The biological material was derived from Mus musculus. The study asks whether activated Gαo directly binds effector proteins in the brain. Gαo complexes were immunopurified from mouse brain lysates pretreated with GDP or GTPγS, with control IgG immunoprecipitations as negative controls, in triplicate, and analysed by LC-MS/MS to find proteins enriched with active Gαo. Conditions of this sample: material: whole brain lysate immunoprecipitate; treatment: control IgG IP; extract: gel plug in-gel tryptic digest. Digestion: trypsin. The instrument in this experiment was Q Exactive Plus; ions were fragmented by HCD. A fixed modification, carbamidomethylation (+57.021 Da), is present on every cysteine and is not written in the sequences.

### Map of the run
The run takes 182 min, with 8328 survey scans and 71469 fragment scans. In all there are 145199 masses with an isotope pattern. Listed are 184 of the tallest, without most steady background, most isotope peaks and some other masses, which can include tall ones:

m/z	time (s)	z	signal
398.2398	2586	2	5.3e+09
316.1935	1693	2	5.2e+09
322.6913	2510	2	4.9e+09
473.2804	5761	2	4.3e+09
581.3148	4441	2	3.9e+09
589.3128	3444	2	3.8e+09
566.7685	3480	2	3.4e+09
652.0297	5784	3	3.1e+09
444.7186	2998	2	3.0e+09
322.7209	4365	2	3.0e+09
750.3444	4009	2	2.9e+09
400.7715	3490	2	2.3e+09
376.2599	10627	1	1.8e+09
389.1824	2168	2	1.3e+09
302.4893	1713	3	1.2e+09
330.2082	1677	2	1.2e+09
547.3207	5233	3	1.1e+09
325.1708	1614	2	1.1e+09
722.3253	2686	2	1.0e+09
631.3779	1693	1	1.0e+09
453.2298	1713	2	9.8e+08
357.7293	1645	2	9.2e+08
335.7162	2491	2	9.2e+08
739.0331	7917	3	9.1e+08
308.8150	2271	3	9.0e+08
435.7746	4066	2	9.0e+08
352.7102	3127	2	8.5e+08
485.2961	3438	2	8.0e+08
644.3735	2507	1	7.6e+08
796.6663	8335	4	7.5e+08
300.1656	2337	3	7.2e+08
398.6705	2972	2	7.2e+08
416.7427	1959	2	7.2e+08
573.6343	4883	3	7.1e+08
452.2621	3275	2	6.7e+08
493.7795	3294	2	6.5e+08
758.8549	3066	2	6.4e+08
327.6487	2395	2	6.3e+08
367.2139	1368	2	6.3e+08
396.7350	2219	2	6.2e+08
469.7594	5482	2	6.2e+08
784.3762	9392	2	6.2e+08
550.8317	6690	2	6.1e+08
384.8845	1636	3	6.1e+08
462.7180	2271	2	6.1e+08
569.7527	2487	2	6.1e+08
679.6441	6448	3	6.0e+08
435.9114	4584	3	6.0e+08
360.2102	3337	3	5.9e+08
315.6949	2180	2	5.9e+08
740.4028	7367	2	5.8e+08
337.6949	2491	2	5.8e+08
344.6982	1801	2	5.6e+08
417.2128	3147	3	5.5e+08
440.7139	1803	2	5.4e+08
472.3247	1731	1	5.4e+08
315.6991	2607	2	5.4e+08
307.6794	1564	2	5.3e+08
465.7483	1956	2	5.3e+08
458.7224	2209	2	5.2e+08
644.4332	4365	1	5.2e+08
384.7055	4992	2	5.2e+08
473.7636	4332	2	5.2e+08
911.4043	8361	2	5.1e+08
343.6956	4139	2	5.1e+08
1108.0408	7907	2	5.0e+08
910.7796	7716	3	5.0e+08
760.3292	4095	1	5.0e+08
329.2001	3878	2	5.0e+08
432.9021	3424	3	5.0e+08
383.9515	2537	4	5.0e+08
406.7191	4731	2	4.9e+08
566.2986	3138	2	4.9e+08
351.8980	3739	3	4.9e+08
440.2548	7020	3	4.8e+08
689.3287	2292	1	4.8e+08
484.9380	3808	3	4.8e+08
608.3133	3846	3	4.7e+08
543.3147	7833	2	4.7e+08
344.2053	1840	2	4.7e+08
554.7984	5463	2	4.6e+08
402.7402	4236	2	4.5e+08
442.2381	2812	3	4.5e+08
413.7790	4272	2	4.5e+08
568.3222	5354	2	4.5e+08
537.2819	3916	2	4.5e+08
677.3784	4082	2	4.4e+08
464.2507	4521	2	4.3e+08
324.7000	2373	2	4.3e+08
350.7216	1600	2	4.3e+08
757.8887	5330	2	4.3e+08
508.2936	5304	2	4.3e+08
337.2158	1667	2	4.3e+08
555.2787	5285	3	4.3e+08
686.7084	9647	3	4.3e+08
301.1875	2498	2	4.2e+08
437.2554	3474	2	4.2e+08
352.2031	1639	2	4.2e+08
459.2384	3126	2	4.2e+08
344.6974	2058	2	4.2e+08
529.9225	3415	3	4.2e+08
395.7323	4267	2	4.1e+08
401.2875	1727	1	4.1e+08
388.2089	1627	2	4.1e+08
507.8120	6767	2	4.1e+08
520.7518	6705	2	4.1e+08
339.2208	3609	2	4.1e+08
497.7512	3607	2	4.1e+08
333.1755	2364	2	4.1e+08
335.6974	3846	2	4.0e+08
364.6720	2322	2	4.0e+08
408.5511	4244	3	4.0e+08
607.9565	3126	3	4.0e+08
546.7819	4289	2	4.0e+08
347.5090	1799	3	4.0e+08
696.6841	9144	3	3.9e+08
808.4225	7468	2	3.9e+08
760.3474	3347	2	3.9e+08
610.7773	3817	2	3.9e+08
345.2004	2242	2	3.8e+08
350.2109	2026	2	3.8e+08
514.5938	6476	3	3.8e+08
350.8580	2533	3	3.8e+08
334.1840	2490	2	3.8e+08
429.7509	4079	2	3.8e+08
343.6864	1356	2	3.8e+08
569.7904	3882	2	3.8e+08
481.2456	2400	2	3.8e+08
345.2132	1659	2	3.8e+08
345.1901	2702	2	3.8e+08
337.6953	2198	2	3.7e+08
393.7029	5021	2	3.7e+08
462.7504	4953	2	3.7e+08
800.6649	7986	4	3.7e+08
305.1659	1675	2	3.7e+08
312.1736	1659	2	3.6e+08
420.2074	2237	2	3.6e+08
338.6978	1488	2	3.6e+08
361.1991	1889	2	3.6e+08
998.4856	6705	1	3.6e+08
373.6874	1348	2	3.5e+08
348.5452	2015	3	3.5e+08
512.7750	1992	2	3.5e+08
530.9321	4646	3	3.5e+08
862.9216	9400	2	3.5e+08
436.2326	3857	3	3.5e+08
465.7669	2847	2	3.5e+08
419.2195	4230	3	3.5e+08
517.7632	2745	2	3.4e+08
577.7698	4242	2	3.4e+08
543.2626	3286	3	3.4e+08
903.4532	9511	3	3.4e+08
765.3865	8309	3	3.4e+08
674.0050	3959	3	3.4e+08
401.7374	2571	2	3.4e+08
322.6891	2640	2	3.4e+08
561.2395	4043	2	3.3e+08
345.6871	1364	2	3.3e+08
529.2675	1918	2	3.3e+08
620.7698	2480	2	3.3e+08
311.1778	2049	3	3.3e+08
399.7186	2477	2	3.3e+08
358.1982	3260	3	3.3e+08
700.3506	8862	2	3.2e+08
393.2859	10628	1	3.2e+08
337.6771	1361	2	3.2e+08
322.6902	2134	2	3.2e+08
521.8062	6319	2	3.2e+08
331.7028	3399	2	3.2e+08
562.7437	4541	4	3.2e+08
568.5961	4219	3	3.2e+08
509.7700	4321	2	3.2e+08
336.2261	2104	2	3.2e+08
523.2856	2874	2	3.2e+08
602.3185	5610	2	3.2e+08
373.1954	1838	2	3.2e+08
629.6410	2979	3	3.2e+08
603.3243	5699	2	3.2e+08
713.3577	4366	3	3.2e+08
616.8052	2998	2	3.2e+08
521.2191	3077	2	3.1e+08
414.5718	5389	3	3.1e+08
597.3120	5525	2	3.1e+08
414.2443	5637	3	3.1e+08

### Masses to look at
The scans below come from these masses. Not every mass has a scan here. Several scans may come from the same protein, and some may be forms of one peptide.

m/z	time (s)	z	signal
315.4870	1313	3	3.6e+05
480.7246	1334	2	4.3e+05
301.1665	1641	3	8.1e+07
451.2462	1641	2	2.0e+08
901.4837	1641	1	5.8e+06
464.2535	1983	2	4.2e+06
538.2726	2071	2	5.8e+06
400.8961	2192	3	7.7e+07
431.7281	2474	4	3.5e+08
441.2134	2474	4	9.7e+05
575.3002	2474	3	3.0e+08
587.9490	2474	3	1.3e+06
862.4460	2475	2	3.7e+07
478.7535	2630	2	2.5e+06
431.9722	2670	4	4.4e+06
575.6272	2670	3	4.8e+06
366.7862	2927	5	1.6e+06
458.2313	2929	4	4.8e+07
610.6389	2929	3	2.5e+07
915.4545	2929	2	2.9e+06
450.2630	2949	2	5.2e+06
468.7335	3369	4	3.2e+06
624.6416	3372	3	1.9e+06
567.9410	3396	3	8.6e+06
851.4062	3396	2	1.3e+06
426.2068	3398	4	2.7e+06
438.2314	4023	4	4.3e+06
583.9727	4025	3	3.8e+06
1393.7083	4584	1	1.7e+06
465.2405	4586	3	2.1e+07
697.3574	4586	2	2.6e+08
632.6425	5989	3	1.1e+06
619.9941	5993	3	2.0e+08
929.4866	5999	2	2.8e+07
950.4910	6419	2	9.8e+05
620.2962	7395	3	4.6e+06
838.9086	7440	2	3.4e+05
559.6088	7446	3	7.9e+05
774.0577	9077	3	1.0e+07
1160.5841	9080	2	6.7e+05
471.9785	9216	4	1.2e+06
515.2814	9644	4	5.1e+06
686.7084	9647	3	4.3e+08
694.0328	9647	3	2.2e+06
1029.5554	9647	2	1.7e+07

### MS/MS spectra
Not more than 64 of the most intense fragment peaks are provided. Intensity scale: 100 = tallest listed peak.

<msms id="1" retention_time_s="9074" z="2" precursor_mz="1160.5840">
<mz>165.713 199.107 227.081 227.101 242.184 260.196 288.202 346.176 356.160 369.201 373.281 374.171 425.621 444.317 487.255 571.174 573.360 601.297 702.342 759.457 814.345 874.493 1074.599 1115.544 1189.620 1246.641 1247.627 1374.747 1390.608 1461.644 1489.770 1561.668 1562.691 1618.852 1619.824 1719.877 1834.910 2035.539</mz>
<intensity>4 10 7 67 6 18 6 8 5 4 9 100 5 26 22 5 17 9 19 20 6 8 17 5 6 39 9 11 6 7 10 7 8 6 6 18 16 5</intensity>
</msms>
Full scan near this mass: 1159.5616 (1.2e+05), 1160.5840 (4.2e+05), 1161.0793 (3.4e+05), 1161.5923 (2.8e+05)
Possible sequences: {"[+26.0157]-EAFLNTEDKGDSLDSVEALIK": "90%"}
From: Spectrin alpha chain, non-erythrocytic 1 (Sptan1, P16546)
Labelled peaks: a2 = 199.107, b2 = 227.101, y2-H2O = 242.184, y2 = 260.196, a3 = 346.176, b3-H2O = 356.160, y3 = 373.281, b3 = 374.171, y4 = 444.317, b4 = 487.255, y5 = 573.360, b5 = 601.297, b6 = 702.342, y7 = 759.457, y8 = 874.493, y10 = 1074.599, y11 = 1189.620, y12 = 1246.641, y13 = 1374.747, y14 = 1489.770, y16 = 1719.877

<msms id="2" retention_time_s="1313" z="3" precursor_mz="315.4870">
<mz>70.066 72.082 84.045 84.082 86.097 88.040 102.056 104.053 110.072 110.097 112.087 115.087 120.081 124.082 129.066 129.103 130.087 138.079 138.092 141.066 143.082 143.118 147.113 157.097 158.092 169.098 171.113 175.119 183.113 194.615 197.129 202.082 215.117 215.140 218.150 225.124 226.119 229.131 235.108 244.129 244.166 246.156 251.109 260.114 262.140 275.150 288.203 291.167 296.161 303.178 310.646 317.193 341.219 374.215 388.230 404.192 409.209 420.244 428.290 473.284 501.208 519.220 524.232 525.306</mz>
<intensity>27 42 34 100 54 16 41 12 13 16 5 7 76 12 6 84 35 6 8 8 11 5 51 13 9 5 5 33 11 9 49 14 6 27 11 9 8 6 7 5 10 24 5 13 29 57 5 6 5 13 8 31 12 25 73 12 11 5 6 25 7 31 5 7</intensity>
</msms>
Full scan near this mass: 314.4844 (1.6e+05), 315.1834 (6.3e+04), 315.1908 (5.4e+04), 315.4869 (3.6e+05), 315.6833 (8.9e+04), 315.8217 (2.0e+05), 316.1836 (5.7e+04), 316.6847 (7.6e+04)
Possible sequences: {"[+26.0157]-KHEDFDK": "85%", "other": "15%"}
From: Spectrin alpha chain, non-erythrocytic 1 (Sptan1, P16546)
Labelled peaks: imm. E-H2O = 84.045, imm. K-NH3 = 84.082, imm. D = 88.040, imm. E = 102.056, imm. H = 110.072, imm. F = 120.081, y1-H2O = 129.103, y1-NH3 = 130.087, b2-NH3++ = 138.079, y1 = 147.113, y2-H2O = 244.129, b4-NH3++ = 260.114, y2 = 262.140, b2-NH3 = 275.150, b3-NH3 = 404.192, y3 = 409.209, b4-NH3 = 519.220, y4 = 524.232

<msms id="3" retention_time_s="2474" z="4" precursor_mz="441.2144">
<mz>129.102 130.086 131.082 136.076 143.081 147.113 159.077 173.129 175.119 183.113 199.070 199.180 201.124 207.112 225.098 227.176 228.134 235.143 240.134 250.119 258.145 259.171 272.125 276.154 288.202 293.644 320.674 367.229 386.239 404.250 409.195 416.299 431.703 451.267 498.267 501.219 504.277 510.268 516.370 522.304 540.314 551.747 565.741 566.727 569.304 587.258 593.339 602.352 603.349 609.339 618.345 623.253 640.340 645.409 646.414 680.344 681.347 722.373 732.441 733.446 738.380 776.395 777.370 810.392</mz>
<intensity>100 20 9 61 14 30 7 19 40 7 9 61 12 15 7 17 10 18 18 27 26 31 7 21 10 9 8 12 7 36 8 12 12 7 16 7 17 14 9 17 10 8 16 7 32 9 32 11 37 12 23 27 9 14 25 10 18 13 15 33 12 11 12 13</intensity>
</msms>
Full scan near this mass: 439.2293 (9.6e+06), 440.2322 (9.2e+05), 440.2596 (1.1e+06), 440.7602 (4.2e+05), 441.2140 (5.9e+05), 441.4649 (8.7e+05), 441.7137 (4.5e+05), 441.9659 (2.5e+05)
Possible sequences: {"LIQSHPESAEDLKEK, carrying a calcium ion in place of two protons (+37.947 Da) at an undetermined site": "90%"}
From: Spectrin alpha chain, non-erythrocytic 1 (Sptan1, P16546)
Labelled peaks: y1-H2O = 129.102, y1-NH3 = 130.086, y1 = 147.113, a2 = 199.180, b2 = 227.176, y2-H2O = 258.145, y4++ = 259.171, y2 = 276.154, y3-H2O = 386.239, y3 = 404.250, b9++ = 501.219, b10++ = 565.741, b11++ = 623.253

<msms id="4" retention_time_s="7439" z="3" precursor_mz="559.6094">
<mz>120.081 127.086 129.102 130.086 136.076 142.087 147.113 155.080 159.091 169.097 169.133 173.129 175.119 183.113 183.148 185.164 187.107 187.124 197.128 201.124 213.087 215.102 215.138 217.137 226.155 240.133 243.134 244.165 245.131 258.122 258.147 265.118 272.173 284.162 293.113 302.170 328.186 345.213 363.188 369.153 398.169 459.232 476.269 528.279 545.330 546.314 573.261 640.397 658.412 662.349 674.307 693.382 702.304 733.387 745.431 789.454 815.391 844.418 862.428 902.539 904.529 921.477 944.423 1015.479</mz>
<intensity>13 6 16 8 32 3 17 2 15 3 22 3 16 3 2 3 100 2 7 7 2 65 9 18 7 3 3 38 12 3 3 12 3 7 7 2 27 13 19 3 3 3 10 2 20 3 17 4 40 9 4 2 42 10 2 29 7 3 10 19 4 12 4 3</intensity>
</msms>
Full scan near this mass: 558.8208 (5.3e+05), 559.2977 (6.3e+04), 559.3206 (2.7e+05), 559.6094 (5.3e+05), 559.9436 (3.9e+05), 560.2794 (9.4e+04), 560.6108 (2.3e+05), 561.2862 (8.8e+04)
Possible sequences: {"SRDVDEIEAWISEK": "99%"}
From: Spectrin alpha chain, non-erythrocytic 1 (Sptan1, P16546)
Labelled peaks: y1-H2O = 129.102, y1-NH3 = 130.086, y1 = 147.113, imm. W = 159.091, y2-H2O = 258.147, y3 = 363.188, y4 = 476.269, b5 = 573.261, y5 = 662.349, a6 = 674.307, b6 = 702.304, y6 = 733.387, b7 = 815.391, y7-H2O = 844.418, y7 = 862.428, b8 = 944.423

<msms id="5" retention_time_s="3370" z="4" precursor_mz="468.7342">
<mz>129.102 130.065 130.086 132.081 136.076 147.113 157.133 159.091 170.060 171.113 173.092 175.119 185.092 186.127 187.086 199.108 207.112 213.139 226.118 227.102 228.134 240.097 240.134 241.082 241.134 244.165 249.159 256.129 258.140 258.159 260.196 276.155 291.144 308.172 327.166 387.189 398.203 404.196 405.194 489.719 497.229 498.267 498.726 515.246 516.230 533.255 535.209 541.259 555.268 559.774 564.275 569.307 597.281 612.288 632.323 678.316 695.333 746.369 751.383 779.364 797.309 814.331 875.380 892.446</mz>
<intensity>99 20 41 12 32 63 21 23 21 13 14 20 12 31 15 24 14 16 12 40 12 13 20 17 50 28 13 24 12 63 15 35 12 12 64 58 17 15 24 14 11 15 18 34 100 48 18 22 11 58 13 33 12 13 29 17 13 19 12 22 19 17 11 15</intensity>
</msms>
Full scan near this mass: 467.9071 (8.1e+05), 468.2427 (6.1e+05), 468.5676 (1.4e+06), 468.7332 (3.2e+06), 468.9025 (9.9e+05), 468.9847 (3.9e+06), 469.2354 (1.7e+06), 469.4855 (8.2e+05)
Possible sequences: {"[+42.0106]-KHEDFDKAINVQEEK": "90%"}
From: Spectrin alpha chain, non-erythrocytic 1 (Sptan1, P16546)
Labelled peaks: y1-H2O = 129.102, y1-NH3 = 130.086, y1 = 147.113, b1 = 171.113, y2 = 276.155, b2-NH3 = 291.144, b2 = 308.172, y3-H2O = 387.189, y3 = 405.194, b8-NH3++ = 498.726, y4-H2O = 515.246, y4-NH3 = 516.230, y4 = 533.255, b4-NH3 = 535.209, b9-NH3++ = 555.268, b10-NH3++ = 612.288, y5 = 632.323, y6 = 746.369, b6-NH3 = 797.309, b6 = 814.331

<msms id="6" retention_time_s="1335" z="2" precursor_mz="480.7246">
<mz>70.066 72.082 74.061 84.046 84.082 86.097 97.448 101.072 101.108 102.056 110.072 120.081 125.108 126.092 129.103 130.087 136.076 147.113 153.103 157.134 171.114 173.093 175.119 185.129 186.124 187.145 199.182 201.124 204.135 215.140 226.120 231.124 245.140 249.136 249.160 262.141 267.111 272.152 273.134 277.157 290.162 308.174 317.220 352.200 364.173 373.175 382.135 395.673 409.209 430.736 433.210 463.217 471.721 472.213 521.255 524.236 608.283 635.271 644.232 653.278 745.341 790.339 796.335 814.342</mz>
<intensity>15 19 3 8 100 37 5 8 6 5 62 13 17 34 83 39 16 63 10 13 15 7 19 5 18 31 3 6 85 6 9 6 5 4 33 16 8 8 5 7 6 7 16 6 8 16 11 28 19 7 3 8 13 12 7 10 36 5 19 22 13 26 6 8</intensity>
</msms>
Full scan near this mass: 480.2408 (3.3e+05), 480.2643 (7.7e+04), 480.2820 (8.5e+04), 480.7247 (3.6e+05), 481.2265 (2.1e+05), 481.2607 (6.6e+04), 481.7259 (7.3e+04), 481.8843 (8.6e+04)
Against scan 5, the neutral mass is about 911.47 Da lighter. Shared peaks include scan 5's b1, b2, b6 and y1.
Possible sequences: {"[+42.0106]-KHEDFDK": "90%"}
From: Spectrin alpha chain, non-erythrocytic 1 (Sptan1, P16546)
Labelled peaks: imm. E-H2O = 84.046, imm. K-NH3 = 84.082, imm. K = 101.108, imm. E = 102.056, imm. H = 110.072, imm. F = 120.081, y1-H2O = 129.103, y1-NH3 = 130.087, y1 = 147.113, b1 = 171.114, y2 = 262.141, b2-H2O = 290.162, b2 = 308.174, internal HED = 382.135, y6++ = 395.673, y3 = 409.209, precursor-H2O++ = 471.721, precursor-NH3++ = 472.213, y4 = 524.236, y5-H2O = 635.271, y5 = 653.278, y6 = 790.339, b6-H2O = 796.335, b6 = 814.342

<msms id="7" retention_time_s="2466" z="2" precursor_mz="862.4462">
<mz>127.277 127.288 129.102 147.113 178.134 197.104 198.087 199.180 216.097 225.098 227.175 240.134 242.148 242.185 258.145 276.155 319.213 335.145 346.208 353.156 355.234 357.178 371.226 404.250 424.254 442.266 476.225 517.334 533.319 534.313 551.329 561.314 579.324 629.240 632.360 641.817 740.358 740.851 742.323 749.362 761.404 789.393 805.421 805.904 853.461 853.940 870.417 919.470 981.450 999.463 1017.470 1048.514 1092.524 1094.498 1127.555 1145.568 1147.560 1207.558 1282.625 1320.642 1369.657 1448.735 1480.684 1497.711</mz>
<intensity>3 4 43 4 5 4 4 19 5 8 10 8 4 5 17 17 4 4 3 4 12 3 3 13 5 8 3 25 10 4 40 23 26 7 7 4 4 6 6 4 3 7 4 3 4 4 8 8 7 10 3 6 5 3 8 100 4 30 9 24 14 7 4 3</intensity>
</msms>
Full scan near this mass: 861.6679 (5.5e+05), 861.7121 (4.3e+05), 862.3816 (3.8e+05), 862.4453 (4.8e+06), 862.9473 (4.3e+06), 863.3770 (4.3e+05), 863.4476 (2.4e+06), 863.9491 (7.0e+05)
Compared with scan 3, this peptide measures about 37.95 Da lighter. The peaks in common include scan 3's b2, y1, y2 and y3.
Possible sequences: {"LIQSHPESAEDLKEK": "99%"}
From: Spectrin alpha chain, non-erythrocytic 1 (Sptan1, P16546)
Labelled peaks: y1-H2O = 129.102, y1 = 147.113, internal SH-CO = 197.104, internal QS-H2O = 198.087, a2 = 199.180, internal QS = 216.097, internal SH = 225.098, b2 = 227.175, internal IQ = 242.148, internal LK = 242.185, y2-H2O = 258.145, y2 = 276.155, internal QSH-H2O = 335.145, internal QSH = 353.156, b3 = 355.234, internal LKE = 371.226, y3 = 404.250, b4-H2O = 424.254, b4 = 442.266, y4 = 517.334, a5 = 551.329, b5-H2O = 561.314, b5 = 579.324, internal PESAED = 629.240, y5 = 632.360, y11++ = 641.817, y13-H2O++ = 740.358, y13-NH3++ = 740.851, y13++ = 749.362, y6 = 761.404, b14++ = 789.393, b7 = 805.421, y14++ = 805.904, precursor-NH3++ = 853.940, y8 = 919.470, y9 = 1048.514, b10 = 1092.524, y10-H2O = 1127.555, y10 = 1145.568, b11 = 1207.558, y11 = 1282.625, b12 = 1320.642, y12 = 1369.657, b13 = 1448.735, y13-NH3 = 1480.684, y13 = 1497.711

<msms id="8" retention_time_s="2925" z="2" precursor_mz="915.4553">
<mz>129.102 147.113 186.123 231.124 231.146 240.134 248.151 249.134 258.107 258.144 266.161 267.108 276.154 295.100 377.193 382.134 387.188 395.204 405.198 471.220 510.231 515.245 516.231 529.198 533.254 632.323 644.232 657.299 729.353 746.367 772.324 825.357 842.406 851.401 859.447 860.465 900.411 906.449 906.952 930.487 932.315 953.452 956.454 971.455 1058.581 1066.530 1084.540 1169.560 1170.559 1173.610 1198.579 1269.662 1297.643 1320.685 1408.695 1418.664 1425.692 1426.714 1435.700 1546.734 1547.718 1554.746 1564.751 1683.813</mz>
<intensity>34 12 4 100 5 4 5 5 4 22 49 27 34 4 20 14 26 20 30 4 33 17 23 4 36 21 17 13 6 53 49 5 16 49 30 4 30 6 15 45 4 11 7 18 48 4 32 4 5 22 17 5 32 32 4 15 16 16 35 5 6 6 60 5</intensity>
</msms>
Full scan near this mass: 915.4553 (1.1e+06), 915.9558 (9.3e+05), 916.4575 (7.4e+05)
Against scan 5, the neutral mass is about 42.01 Da lighter. Recurring here: scan 5's y1, y2, y3, y4, y5 and y6. Shifted by that mass: that scan's b2 to 266.161, b6 to 772.324.
Possible sequences: {"KHEDFDKAINVQEEK": "99%"}
From: Spectrin alpha chain, non-erythrocytic 1 (Sptan1, P16546)
Labelled peaks: y1-H2O = 129.102, y1 = 147.113, b2-H2O = 248.151, b2-NH3 = 249.134, internal QE = 258.107, y2-H2O = 258.144, b2 = 266.161, internal HE = 267.108, y2 = 276.154, b3-H2O = 377.193, internal HED = 382.134, y3-H2O = 387.188, b3 = 395.204, y3 = 405.198, internal NVQE = 471.220, b4 = 510.231, y4-H2O = 515.245, y4-NH3 = 516.231, y4 = 533.254, y5 = 632.323, b5 = 657.299, y6 = 746.367, b6 = 772.324, b14++ = 842.406, y14++ = 851.401, y7 = 859.447, b7 = 900.411, precursor-H2O++ = 906.449, precursor-NH3++ = 906.952, y8 = 930.487, b8-H2O = 953.452, b8 = 971.455, y9 = 1058.581, b9-H2O = 1066.530, b9 = 1084.540, y10 = 1173.610, b10 = 1198.579, a11 = 1269.662, b11 = 1297.643, y11 = 1320.685, b12-NH3 = 1408.695, y12-NH3 = 1418.664, b12 = 1425.692, y12 = 1435.700, y13-H2O = 1546.734, y13-NH3 = 1547.718, b13 = 1554.746, y13 = 1564.751, b14 = 1683.813

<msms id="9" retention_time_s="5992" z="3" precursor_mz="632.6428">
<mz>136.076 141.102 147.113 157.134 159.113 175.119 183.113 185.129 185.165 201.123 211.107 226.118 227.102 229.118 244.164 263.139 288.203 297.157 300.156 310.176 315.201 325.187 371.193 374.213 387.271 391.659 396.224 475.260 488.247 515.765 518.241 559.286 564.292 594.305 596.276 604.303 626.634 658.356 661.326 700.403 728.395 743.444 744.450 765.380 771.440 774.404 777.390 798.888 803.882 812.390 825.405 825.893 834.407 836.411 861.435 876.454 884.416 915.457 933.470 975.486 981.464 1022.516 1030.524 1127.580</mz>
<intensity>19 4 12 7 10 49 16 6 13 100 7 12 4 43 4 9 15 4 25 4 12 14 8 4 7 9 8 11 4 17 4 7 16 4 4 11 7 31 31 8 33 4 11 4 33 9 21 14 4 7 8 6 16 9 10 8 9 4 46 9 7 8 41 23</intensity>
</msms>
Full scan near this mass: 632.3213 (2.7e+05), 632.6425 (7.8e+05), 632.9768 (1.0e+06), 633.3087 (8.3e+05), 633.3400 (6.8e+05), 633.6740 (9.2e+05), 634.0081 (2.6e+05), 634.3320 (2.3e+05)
Possible sequences: {"DLAALGDKVNSLGETAQR with a calcium ion in place of two protons (+37.947 Da); the site is not settled": "90%"}
From: Spectrin alpha chain, non-erythrocytic 1 (Sptan1, P16546)
Labelled peaks: internal LA-CO = 157.134, y1 = 175.119, internal LA = 185.129, a2 = 201.123, b2-H2O = 211.107, b2 = 229.118, b3 = 300.156, b4 = 371.193, y3 = 374.213, y4 = 475.260, y9++ = 488.247, b10++ = 518.241, y17+++ = 594.305, y5 = 604.303, precursor-H2O+++ = 626.634, y6 = 661.326, y7 = 774.404, y15++ = 798.888, y16-H2O++ = 825.405, y16-NH3++ = 825.893, y16++ = 834.407, y8 = 861.435, y9 = 975.486

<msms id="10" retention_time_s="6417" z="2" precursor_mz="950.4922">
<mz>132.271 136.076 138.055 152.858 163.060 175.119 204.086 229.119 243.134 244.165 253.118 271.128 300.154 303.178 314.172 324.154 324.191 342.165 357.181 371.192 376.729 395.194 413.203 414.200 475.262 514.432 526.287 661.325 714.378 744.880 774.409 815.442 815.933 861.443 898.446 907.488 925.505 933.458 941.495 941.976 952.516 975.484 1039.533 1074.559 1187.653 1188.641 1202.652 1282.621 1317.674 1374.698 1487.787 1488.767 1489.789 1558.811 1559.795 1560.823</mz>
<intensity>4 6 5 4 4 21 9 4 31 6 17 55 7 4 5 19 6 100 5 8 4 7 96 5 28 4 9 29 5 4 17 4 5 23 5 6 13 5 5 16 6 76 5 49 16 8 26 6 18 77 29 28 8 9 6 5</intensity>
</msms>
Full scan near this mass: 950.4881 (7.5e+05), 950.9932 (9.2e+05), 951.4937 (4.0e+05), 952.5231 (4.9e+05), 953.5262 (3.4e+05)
Relative to scan 9, this peptide measures about 4.06 Da heavier. Shared peaks include that scan's y1, y4, y6, y7, y8 and y9.
Possible sequences: {"[+42.0106]-DLAALGDKVNSLGETAQR": "70%", "other": "30%"}
From: Spectrin alpha chain, non-erythrocytic 1 (Sptan1, P16546), if the peptide is right
Labelled peaks: y1 = 175.119, a2 = 243.134, b2-H2O = 253.118, b2 = 271.128, internal LGE = 300.154, y2 = 303.178, a3 = 314.172, b3-H2O = 324.154, b3 = 342.165, b4-H2O = 395.194, b4 = 413.203, y4 = 475.262, b5 = 526.287, y6 = 661.325, y7 = 774.409, y16++ = 815.442, y8 = 861.443, b9-H2O = 907.488, b9 = 925.505, precursor-H2O++ = 941.495, precursor-NH3++ = 941.976, y9 = 975.484, b10 = 1039.533, y10 = 1074.559, y11 = 1202.652, y12 = 1317.674, y13 = 1374.698, y14 = 1487.787, y15 = 1558.811

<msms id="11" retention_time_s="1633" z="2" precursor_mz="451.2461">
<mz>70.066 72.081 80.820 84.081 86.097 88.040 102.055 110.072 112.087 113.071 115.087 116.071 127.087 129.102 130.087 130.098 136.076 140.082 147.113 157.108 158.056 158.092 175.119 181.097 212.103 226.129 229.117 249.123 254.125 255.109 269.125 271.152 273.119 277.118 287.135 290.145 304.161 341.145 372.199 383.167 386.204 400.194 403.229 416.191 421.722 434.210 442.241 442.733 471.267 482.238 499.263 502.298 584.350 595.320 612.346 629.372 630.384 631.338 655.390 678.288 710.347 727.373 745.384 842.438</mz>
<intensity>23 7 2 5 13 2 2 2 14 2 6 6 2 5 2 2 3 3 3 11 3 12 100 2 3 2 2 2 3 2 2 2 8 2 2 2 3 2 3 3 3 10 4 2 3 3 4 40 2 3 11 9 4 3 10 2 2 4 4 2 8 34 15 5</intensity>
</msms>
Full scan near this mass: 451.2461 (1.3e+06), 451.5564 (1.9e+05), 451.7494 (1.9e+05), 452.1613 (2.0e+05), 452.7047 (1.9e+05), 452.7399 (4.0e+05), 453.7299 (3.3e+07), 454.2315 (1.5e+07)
Possible sequences: {"RNEVLDR": "99%"}
From: Spectrin alpha chain, non-erythrocytic 1 (Sptan1, P16546)
Labelled peaks: imm. V = 72.081, imm. L/I = 86.097, imm. D = 88.040, imm. E = 102.055, imm. R-NH3 = 112.087, y1-H2O = 157.108, y1-NH3 = 158.092, y1 = 175.119, internal EV = 229.117, b2-NH3 = 254.125, b2 = 271.152, y2-NH3 = 273.119, y2 = 290.145, a3 = 372.199, b3-NH3 = 383.167, y3-NH3 = 386.204, b3 = 400.194, y3 = 403.229, precursor-H2O++ = 442.241, precursor-NH3++ = 442.733, a4 = 471.267, b4-NH3 = 482.238, b4 = 499.263, y4 = 502.298, a5 = 584.350, b5-NH3 = 595.320, b5 = 612.346, y5 = 631.338, b6-NH3 = 710.347, b6 = 727.373, y6 = 745.384

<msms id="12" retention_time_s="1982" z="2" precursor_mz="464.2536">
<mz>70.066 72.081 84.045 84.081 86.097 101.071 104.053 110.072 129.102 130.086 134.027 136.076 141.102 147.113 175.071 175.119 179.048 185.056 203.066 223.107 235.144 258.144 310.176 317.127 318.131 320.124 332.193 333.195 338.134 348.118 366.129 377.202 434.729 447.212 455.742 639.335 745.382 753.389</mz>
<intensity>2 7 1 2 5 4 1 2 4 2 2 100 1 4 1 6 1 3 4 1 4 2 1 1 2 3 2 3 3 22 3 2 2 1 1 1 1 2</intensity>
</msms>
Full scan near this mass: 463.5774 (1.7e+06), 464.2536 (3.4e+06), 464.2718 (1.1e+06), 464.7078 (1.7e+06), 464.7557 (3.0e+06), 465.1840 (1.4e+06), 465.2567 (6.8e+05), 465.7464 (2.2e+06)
Possible sequences: none found

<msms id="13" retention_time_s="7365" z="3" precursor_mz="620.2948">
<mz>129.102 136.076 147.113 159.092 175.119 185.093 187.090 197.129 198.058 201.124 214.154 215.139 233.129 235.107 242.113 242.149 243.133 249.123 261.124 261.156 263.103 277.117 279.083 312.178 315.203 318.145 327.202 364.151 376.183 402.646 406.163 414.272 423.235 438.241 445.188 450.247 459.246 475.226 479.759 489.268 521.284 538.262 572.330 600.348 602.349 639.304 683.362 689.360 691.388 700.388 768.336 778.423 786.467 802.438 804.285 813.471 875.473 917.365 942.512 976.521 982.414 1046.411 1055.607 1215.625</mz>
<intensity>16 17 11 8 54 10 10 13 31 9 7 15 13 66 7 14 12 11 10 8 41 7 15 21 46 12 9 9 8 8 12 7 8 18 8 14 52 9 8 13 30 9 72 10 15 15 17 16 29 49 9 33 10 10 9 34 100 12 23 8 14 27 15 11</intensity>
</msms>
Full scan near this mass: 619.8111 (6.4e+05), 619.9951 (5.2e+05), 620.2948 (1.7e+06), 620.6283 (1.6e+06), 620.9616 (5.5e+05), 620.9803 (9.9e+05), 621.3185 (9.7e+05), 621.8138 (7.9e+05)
Possible sequences: {"M[+15.9949]MLDHCLELQLFHR": "60%", "MM[+15.9949]LDHCLELQLFHR": "40%"}
The fragments leave the site open.
From: Spectrin alpha chain, non-erythrocytic 1 (Sptan1, P16546)
Labelled peaks for the first candidate: y1 = 175.119, b2 = 279.083, y2 = 312.178, b6++ = 402.646, y3 = 459.246, y4 = 572.330, y5-NH3 = 683.362, y5 = 700.388, b6 = 804.285, y6 = 813.471, b7 = 917.365, y7 = 942.512, b8-CH4SO = 982.414, b8 = 1046.411, y8 = 1055.607, y9 = 1215.625

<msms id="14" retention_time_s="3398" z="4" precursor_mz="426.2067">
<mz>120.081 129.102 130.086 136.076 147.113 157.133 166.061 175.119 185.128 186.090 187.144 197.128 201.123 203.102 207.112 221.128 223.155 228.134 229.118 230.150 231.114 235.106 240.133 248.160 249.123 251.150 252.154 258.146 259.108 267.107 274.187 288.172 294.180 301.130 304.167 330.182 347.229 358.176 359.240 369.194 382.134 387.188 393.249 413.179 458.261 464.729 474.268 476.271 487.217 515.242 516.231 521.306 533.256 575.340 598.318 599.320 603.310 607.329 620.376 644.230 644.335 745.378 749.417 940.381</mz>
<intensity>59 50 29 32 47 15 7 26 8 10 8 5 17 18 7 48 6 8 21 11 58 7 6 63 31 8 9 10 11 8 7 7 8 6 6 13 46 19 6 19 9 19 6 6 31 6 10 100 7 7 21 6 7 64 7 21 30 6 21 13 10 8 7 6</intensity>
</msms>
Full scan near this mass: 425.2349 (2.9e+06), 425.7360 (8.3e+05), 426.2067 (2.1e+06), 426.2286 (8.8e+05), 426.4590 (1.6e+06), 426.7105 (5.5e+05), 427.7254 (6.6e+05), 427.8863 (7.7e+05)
Against scan 8, this peptide measures about 128.10 Da lighter. Recurring here: that scan's y1 and y4. Moved by the same mass: scan 8's b3 to 267.107 (b2 here), b4 to 382.134 (b3 here), b6 to 644.230 (b5 here).
Possible sequences: {"HEDFDKAINVQEEK": "90%"}
From: Spectrin alpha chain, non-erythrocytic 1 (Sptan1, P16546)
Labelled peaks: imm. F = 120.081, y1-H2O = 129.102, y1-NH3 = 130.086, y1 = 147.113, y3++ = 203.102, y2-H2O = 258.146, b2 = 267.107, b3 = 382.134, y3-H2O = 387.188, b7-H2O++ = 413.179, y4-H2O = 515.242, y4-NH3 = 516.231, y4 = 533.256, b5 = 644.230

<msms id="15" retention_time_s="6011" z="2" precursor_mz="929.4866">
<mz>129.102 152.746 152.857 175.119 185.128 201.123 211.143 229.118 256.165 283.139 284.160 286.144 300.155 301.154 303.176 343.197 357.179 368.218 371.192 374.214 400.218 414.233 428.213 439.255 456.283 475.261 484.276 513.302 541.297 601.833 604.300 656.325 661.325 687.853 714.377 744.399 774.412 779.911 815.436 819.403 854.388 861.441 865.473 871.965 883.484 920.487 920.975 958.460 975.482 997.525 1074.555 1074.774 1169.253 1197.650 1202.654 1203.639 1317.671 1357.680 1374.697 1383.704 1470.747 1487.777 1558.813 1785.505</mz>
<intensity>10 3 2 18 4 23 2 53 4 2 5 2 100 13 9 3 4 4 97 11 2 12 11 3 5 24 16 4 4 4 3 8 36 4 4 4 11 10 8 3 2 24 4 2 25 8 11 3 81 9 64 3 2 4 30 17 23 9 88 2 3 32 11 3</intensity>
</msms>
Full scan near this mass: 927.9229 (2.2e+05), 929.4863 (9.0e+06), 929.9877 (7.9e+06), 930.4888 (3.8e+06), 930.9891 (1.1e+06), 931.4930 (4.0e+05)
Against scan 9, this peptide measures about 37.95 Da lighter. The peaks in common include that scan's y1, y3, y4, y5, y6, y7, y8 and y9. Shifted by that mass, divided by the ion's charge: that scan's y15++ to 779.911, y16++ to 815.436.
Possible sequences: {"DLAALGDKVNSLGETAQR": "99%"}
From: Spectrin alpha chain, non-erythrocytic 1 (Sptan1, P16546)
Labelled peaks: y1 = 175.119, internal LA = 185.128, a2 = 201.123, b2 = 229.118, internal LAA = 256.165, b3 = 300.155, y2 = 303.176, a4 = 343.197, internal ALGD = 357.179, b4 = 371.192, y3 = 374.214, internal GDKV = 400.218, internal LGDK = 414.233, a5 = 456.283, y4 = 475.261, b5 = 484.276, a6 = 513.302, b6 = 541.297, y11++ = 601.833, y5 = 604.300, b7 = 656.325, y6 = 661.325, y13++ = 687.853, y14++ = 744.399, y7 = 774.412, y15++ = 779.911, y16++ = 815.436, y8 = 861.441, b9-H2O = 865.473, y17++ = 871.965, b9 = 883.484, precursor-H2O++ = 920.487, precursor-NH3++ = 920.975, y9-NH3 = 958.460, y9 = 975.482, b10 = 997.525, y10 = 1074.555, b12 = 1197.650, y11 = 1202.654, y12 = 1317.671, y13-NH3 = 1357.680, y13 = 1374.697, b14 = 1383.704, y14-NH3 = 1470.747, y14 = 1487.777, y15 = 1558.813

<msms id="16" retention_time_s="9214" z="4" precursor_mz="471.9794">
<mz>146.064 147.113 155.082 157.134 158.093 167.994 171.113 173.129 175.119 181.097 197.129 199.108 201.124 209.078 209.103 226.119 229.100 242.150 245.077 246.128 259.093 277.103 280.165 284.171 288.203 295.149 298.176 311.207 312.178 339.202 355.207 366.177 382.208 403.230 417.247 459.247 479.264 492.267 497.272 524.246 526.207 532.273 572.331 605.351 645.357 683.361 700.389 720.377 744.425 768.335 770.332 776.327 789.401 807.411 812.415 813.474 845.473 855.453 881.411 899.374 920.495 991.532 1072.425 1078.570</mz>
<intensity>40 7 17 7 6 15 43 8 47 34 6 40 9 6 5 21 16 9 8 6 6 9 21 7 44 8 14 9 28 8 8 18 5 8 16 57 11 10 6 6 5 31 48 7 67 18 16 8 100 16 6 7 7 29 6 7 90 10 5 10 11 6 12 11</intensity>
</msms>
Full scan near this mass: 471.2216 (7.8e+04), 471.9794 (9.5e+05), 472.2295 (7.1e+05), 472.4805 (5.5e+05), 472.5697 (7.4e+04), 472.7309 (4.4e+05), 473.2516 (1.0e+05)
Possible sequences: {"[+42.0106]-MMLDHCLELQLFHR": "35%", "other": "65%"}
From: Spectrin alpha chain, non-erythrocytic 1 (Sptan1, P16546), if the peptide is right
Labelled peaks: a1 = 146.064, y1-NH3 = 158.093, y1 = 175.119, a2 = 277.103, y2-NH3 = 295.149, y2 = 312.178, internal LDH = 366.177, y3 = 459.247, internal LDHC = 526.207, y4 = 572.331, y5-NH3 = 683.361, y5 = 700.389, y6 = 813.474, b8 = 1072.425

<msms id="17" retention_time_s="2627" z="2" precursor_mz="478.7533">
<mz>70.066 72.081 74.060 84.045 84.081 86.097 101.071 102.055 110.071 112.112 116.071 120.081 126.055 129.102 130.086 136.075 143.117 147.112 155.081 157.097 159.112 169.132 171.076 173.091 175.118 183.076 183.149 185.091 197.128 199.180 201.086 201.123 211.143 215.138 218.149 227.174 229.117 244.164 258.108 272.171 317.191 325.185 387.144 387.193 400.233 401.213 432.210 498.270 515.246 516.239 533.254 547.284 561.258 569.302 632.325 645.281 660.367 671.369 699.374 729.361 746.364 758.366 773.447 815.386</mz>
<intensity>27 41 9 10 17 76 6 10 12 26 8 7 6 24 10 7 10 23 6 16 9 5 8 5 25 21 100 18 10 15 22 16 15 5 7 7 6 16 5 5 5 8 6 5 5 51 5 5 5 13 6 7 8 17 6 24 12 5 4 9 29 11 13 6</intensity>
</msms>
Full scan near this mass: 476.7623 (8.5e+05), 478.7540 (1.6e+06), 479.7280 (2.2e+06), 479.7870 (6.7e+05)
Possible sequences: {"[+26.0157]-AINVQEEK": "40%", "other": "60%"}
From: Spectrin alpha chain, non-erythrocytic 1 (Sptan1, P16546), if the peptide is right
Labelled peaks: a1 = 70.066, imm. V = 72.081, imm. E-H2O = 84.045, imm. K-NH3 = 84.081, imm. L/I = 86.097, imm. Q = 101.071, imm. E = 102.055, y1-H2O = 129.102, y1-NH3 = 130.086, y1 = 147.112, a2 = 183.149, b2 = 211.143, b3 = 325.185, y4-H2O = 515.246, y4 = 533.254, y5 = 632.325, y6 = 746.364

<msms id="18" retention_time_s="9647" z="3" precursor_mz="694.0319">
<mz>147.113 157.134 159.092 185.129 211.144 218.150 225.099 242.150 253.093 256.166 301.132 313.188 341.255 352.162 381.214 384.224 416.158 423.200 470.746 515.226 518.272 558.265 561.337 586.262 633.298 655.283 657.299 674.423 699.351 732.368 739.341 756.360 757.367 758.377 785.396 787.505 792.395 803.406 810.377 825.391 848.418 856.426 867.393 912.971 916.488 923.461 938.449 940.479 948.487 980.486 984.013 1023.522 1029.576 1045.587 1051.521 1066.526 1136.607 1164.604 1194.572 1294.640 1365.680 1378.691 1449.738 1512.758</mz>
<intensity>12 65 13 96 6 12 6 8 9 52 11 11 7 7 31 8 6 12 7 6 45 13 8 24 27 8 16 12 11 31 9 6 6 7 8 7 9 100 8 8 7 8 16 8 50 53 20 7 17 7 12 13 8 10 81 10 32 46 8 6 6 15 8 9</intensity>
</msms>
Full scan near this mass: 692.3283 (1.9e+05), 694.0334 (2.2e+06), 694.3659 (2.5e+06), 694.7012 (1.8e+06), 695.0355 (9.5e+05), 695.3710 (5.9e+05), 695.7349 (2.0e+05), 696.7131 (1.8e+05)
Possible sequences: {"IAALQAFADQLIAVDHYAK with a sodium ion in place of a proton (+21.982 Da) (unlocalised)": "90%"}
From: Spectrin alpha chain, non-erythrocytic 1 (Sptan1, P16546)
Labelled peaks: y1 = 147.113, a2 = 157.134, b2 = 185.129, y2 = 218.150, internal DH-CO = 225.099, internal LQ = 242.150, internal DH = 253.093, b3 = 256.166, internal HY = 301.132, internal ALQ = 313.188, internal VDH = 352.162, y3 = 381.214, internal AALQ = 384.224, internal DHY = 416.158, internal AVDH = 423.200, internal VDHY = 515.226, y4 = 518.272, y5 = 633.298, y6 = 732.368, y7-H2O = 785.396, y14++ = 792.395, y7 = 803.406, y15++ = 856.426, y16++ = 912.971, y8 = 916.488, b9 = 923.461, y17++ = 948.487, y18++ = 984.013, a10 = 1023.522, y9 = 1029.576, b10 = 1051.521, a11 = 1136.607, b11 = 1164.604, y11 = 1294.640, y12 = 1365.680, y13 = 1512.758

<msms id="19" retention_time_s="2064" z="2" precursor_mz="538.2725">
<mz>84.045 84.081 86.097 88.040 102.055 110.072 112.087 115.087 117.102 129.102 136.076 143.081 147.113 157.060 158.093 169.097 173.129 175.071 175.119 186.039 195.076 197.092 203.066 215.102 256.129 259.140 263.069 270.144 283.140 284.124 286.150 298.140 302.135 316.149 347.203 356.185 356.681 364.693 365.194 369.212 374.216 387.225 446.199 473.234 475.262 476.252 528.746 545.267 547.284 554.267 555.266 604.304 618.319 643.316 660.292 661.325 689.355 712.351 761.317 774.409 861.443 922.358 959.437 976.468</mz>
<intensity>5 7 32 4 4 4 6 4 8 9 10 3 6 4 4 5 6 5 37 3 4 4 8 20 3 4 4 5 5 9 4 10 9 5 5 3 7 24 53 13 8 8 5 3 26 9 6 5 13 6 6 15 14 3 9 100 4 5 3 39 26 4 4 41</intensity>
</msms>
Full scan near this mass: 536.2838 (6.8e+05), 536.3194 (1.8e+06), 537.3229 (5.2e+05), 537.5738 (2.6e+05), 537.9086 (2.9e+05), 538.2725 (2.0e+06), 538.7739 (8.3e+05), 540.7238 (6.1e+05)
Against scan 15, the neutral mass is about 782.43 Da lighter. The peaks in common include scan 15's y1, y3, y4, y5, y6, y7 and y8. Moved by the same mass: scan 15's b10 to 215.102 (b2 here).
Possible sequences: {"VN[+0.9840]SLGETAQR": "99%"}
From: Spectrin alpha chain, non-erythrocytic 1 (Sptan1, P16546)
Labelled peaks: imm. E-H2O = 84.045, imm. L/I = 86.097, imm. E = 102.055, imm. R-NH3 = 112.087, y1-NH3 = 158.093, internal N[+0.9840]S-CO = 175.071, y1 = 175.119, b2-H2O = 197.092, internal N[+0.9840]S = 203.066, b2 = 215.102, b3-H2O = 284.124, y2-NH3 = 286.150, internal N[+0.9840]SL-H2O = 298.140, b3 = 302.135, internal N[+0.9840]SL = 316.149, y3 = 374.216, y4 = 475.262, y5 = 604.304, y6-H2O = 643.316, y6 = 661.325, y7 = 774.409, y8 = 861.443, y9-NH3 = 959.437, y9 = 976.468

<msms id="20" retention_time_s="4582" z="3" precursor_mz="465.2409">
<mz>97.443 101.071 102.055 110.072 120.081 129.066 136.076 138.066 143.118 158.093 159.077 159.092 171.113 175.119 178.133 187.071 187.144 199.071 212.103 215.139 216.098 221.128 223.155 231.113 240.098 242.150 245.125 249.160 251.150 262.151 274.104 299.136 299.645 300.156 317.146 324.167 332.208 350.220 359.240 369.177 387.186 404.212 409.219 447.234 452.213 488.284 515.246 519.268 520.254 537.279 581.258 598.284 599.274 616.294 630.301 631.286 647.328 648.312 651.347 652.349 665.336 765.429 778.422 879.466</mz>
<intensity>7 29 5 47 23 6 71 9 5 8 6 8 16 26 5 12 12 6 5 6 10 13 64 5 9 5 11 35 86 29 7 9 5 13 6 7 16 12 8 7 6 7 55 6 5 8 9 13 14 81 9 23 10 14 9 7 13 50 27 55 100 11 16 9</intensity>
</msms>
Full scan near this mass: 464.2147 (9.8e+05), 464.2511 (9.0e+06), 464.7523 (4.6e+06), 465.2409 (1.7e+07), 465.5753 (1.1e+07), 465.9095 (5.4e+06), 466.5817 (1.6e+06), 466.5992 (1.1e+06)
Possible sequences: {"LGESQTLQQFSR": "99%"}
From: Spectrin alpha chain, non-erythrocytic 1 (Sptan1, P16546)
Labelled peaks: imm. Q = 101.071, imm. E = 102.055, imm. F = 120.081, a2 = 143.118, y1-NH3 = 158.093, internal GE-CO = 159.077, b2 = 171.113, y1 = 175.119, internal GE = 187.071, internal TL-CO = 187.144, internal TL = 215.139, internal SQ = 216.098, internal LQ = 242.150, y2-NH3 = 245.125, y2 = 262.151, internal GES = 274.104, internal SQT-H2O = 299.136, b3 = 300.156, internal SQT = 317.146, y5-H2O++ = 324.167, b4-H2O = 369.177, b4 = 387.186, y3 = 409.219, b5 = 515.246, y4-H2O = 519.268, y4-NH3 = 520.254, y4 = 537.279, b6-H2O = 598.284, b6-NH3 = 599.274, b6 = 616.294, y5-H2O = 647.328, y5-NH3 = 648.312, y5 = 665.336, y6 = 778.422, y7 = 879.466

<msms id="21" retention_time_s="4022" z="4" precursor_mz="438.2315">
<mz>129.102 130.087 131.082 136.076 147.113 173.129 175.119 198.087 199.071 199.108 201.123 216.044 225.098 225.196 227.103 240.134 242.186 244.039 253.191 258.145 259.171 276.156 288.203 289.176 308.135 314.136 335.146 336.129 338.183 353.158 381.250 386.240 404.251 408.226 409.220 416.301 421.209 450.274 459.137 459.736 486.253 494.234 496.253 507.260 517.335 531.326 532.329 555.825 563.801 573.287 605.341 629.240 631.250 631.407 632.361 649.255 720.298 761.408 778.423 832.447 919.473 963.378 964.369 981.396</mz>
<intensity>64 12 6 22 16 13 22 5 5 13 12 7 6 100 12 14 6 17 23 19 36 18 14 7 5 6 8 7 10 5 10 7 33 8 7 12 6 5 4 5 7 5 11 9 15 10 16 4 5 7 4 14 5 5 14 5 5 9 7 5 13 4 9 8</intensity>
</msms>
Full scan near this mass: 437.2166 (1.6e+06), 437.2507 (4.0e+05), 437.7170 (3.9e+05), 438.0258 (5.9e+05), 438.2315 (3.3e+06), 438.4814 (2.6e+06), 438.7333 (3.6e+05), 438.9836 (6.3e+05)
Compared with scan 7, the neutral mass is about 26.02 Da heavier. Shared peaks include scan 7's y1, y2, y3, y4, y5, y6 and y8. Shifted by that mass: scan 7's b2 to 253.191, b3 to 381.250, b5 to 605.341.
Possible sequences: {"[+26.0157]-LIQSHPESAEDLKEK": "85%", "other": "15%"}
From: Spectrin alpha chain, non-erythrocytic 1 (Sptan1, P16546)
Labelled peaks: y1-H2O = 129.102, y1-NH3 = 130.087, y1 = 147.113, internal PE-CO = 199.108, internal SH = 225.098, a2 = 225.196, internal PE = 227.103, internal LK = 242.186, b2 = 253.191, y2-H2O = 258.145, y4++ = 259.171, y2 = 276.156, internal PES = 314.136, internal QSH-H2O = 335.146, internal QSH = 353.158, b3 = 381.250, y3-H2O = 386.240, y3 = 404.251, b4-H2O = 450.274, b8++ = 459.736, b9-H2O++ = 486.253, y4 = 517.335, y10++ = 573.287, b5 = 605.341, internal PESAED = 629.240, y5 = 632.361, y6 = 761.408, y7 = 832.447, y8 = 919.473

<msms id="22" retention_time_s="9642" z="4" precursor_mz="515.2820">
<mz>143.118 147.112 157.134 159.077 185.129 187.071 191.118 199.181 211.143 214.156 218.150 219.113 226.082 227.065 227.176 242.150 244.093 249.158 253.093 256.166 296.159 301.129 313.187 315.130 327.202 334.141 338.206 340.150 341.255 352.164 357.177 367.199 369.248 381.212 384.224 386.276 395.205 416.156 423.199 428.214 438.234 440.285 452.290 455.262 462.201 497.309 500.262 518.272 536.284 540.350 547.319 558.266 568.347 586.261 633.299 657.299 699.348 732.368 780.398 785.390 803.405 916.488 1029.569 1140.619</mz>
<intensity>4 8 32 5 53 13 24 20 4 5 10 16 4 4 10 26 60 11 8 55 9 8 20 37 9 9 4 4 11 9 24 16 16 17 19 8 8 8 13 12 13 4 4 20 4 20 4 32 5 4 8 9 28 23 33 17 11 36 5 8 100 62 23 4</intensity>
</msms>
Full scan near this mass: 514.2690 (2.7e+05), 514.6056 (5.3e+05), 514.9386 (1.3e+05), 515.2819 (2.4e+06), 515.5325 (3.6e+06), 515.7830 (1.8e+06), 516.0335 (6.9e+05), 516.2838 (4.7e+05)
Relative to scan 18, the neutral mass is about 21.97 Da lighter. Shared peaks include scan 18's y2, y3, y4, y5, y6, y7, y8 and y9.
Possible sequences: {"IAALQAFADQLIAVDHYAK": "99%"}
From: Spectrin alpha chain, non-erythrocytic 1 (Sptan1, P16546)
Labelled peaks: y1 = 147.112, a2 = 157.134, internal AD-CO = 159.077, b2 = 185.129, internal AD = 187.071, internal AF-CO = 191.118, internal LI-CO = 199.181, internal LQ-CO = 214.156, y2 = 218.150, internal AF = 219.113, internal LI = 227.176, internal LQ = 242.150, internal DQ = 244.093, internal DH = 253.093, b3 = 256.166, internal HY = 301.129, internal ALQ = 313.187, internal ADQ = 315.130, internal FAD = 334.141, a4 = 341.255, internal VDH = 352.164, internal DQL = 357.177, b4 = 369.248, y3 = 381.212, internal AALQ = 384.224, internal DHY = 416.156, internal AVDH = 423.199, internal ADQL = 428.214, internal FADQ = 462.201, b5 = 497.309, y4-H2O = 500.262, y4 = 518.272, a6 = 540.350, b6 = 568.347, y5 = 633.299, y6 = 732.368, y7-H2O = 785.390, y7 = 803.405, y8 = 916.488, y9 = 1029.569

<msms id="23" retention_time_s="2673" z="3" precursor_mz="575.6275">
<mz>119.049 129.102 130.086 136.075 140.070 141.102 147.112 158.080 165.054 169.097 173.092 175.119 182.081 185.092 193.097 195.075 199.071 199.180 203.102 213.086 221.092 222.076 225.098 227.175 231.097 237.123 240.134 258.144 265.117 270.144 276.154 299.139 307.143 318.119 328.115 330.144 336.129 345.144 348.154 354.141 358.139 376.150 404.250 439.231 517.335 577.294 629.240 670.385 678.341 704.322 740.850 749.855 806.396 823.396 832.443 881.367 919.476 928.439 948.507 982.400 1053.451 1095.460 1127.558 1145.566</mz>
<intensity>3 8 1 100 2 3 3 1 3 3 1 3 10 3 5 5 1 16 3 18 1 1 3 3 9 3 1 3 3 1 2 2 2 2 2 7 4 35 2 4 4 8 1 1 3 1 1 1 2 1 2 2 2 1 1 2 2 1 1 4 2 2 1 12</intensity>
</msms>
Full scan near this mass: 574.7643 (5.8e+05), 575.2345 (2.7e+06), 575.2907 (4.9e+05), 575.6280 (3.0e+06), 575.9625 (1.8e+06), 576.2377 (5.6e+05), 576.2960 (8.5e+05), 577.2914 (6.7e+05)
Compared with scan 7, this peptide measures about 0.98 Da heavier. Shared peaks include that scan's b2, y1, y2, y3, y4, y8 and y10. Moved by the same mass, divided by the ion's charge: scan 7's b7 to 806.396, y13++ to 749.855.
Possible sequences: {"LIQ[+0.9840]SHPESAEDLKEK": "95%"}
From: Spectrin alpha chain, non-erythrocytic 1 (Sptan1, P16546)
Labelled peaks: y1-H2O = 129.102, y1-NH3 = 130.086, y1 = 147.112, a2 = 199.180, b2 = 227.175, y2-H2O = 258.144, y2 = 276.154, y3 = 404.250, y4 = 517.335, y13-H2O++ = 740.850, y13++ = 749.855, b7 = 806.396, y7 = 832.443, y8 = 919.476, y10-H2O = 1127.558, y10 = 1145.566

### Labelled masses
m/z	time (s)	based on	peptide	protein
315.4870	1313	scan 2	[+26.0157]-KHEDFDK	Sptan1
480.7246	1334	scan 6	[+42.0106]-KHEDFDK	Sptan1
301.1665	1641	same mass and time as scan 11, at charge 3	RNEVLDR	Sptan1
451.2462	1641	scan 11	RNEVLDR	Sptan1
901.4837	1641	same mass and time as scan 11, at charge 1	RNEVLDR	Sptan1
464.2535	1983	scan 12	unassigned	-
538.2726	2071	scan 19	VN[+0.9840]SLGETAQR	Sptan1
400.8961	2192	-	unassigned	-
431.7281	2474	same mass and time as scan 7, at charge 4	LIQSHPESAEDLKEK	Sptan1
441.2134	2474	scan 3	LIQSHPESAEDLKEK + a calcium ion in place of two protons (+37.947 Da) (site open)	Sptan1
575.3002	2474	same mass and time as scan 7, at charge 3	LIQSHPESAEDLKEK	Sptan1
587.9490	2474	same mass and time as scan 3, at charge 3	LIQSHPESAEDLKEK + a calcium ion in place of two protons (+37.947 Da) (site open)	Sptan1
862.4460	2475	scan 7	LIQSHPESAEDLKEK	Sptan1
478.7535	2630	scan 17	[+26.0157]-AINVQEEK (only a guess)	Sptan1, if the peptide is right
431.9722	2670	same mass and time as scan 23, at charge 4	LIQ[+0.9840]SHPESAEDLKEK	Sptan1
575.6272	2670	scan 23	LIQ[+0.9840]SHPESAEDLKEK	Sptan1
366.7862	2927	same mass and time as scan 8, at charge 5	KHEDFDKAINVQEEK	Sptan1
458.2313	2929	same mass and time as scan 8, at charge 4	KHEDFDKAINVQEEK	Sptan1
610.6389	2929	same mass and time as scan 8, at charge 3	KHEDFDKAINVQEEK	Sptan1
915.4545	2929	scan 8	KHEDFDKAINVQEEK	Sptan1
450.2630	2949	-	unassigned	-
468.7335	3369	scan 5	[+42.0106]-KHEDFDKAINVQEEK	Sptan1
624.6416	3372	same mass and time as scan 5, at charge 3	[+42.0106]-KHEDFDKAINVQEEK	Sptan1
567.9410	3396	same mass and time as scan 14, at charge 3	HEDFDKAINVQEEK	Sptan1
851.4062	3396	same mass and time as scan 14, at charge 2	HEDFDKAINVQEEK	Sptan1
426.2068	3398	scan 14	HEDFDKAINVQEEK	Sptan1
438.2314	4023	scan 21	[+26.0157]-LIQSHPESAEDLKEK	Sptan1
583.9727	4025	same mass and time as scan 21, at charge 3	[+26.0157]-LIQSHPESAEDLKEK	Sptan1
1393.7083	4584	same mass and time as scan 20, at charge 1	LGESQTLQQFSR	Sptan1
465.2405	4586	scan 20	LGESQTLQQFSR	Sptan1
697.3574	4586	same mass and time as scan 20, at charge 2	LGESQTLQQFSR	Sptan1
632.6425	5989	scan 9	DLAALGDKVNSLGETAQR with a calcium ion in place of two protons (+37.947 Da); the site is not settled	Sptan1
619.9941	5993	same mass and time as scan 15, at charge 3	DLAALGDKVNSLGETAQR	Sptan1
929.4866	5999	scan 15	DLAALGDKVNSLGETAQR	Sptan1
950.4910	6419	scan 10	[+42.0106]-DLAALGDKVNSLGETAQR (uncertain)	Sptan1, if the peptide is right
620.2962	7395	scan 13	M[+15.9949]MLDHCLELQLFHR (site uncertain)	Sptan1
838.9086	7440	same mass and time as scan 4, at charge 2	SRDVDEIEAWISEK	Sptan1
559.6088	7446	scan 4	SRDVDEIEAWISEK	Sptan1
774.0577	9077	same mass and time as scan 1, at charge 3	[+26.0157]-EAFLNTEDKGDSLDSVEALIK	Sptan1
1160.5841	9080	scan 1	[+26.0157]-EAFLNTEDKGDSLDSVEALIK	Sptan1
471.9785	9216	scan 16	[+42.0106]-MMLDHCLELQLFHR (only a guess)	Sptan1, if the peptide is right
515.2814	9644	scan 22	IAALQAFADQLIAVDHYAK	Sptan1
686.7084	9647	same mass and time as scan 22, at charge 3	IAALQAFADQLIAVDHYAK	Sptan1
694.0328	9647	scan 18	IAALQAFADQLIAVDHYAK with a sodium ion in place of a proton (+21.982 Da) (unlocalised)	Sptan1
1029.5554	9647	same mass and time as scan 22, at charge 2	IAALQAFADQLIAVDHYAK	Sptan1

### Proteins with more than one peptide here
- Scans 1, 2, 3, 4, 5, 6, 7, 8, 9, 11, 13, 14, 15, 18, 19, 20, 21, 22 and 23: 12 peptides of Spectrin alpha chain, non-erythrocytic 1 (Sptan1, P16546). These scans cover residues 1281-1313, 1439-1452, 1465-1519, 1526-1532 and 1547-1570 of its 2472 residues. Scans 10, 16 and 17 may belong here too.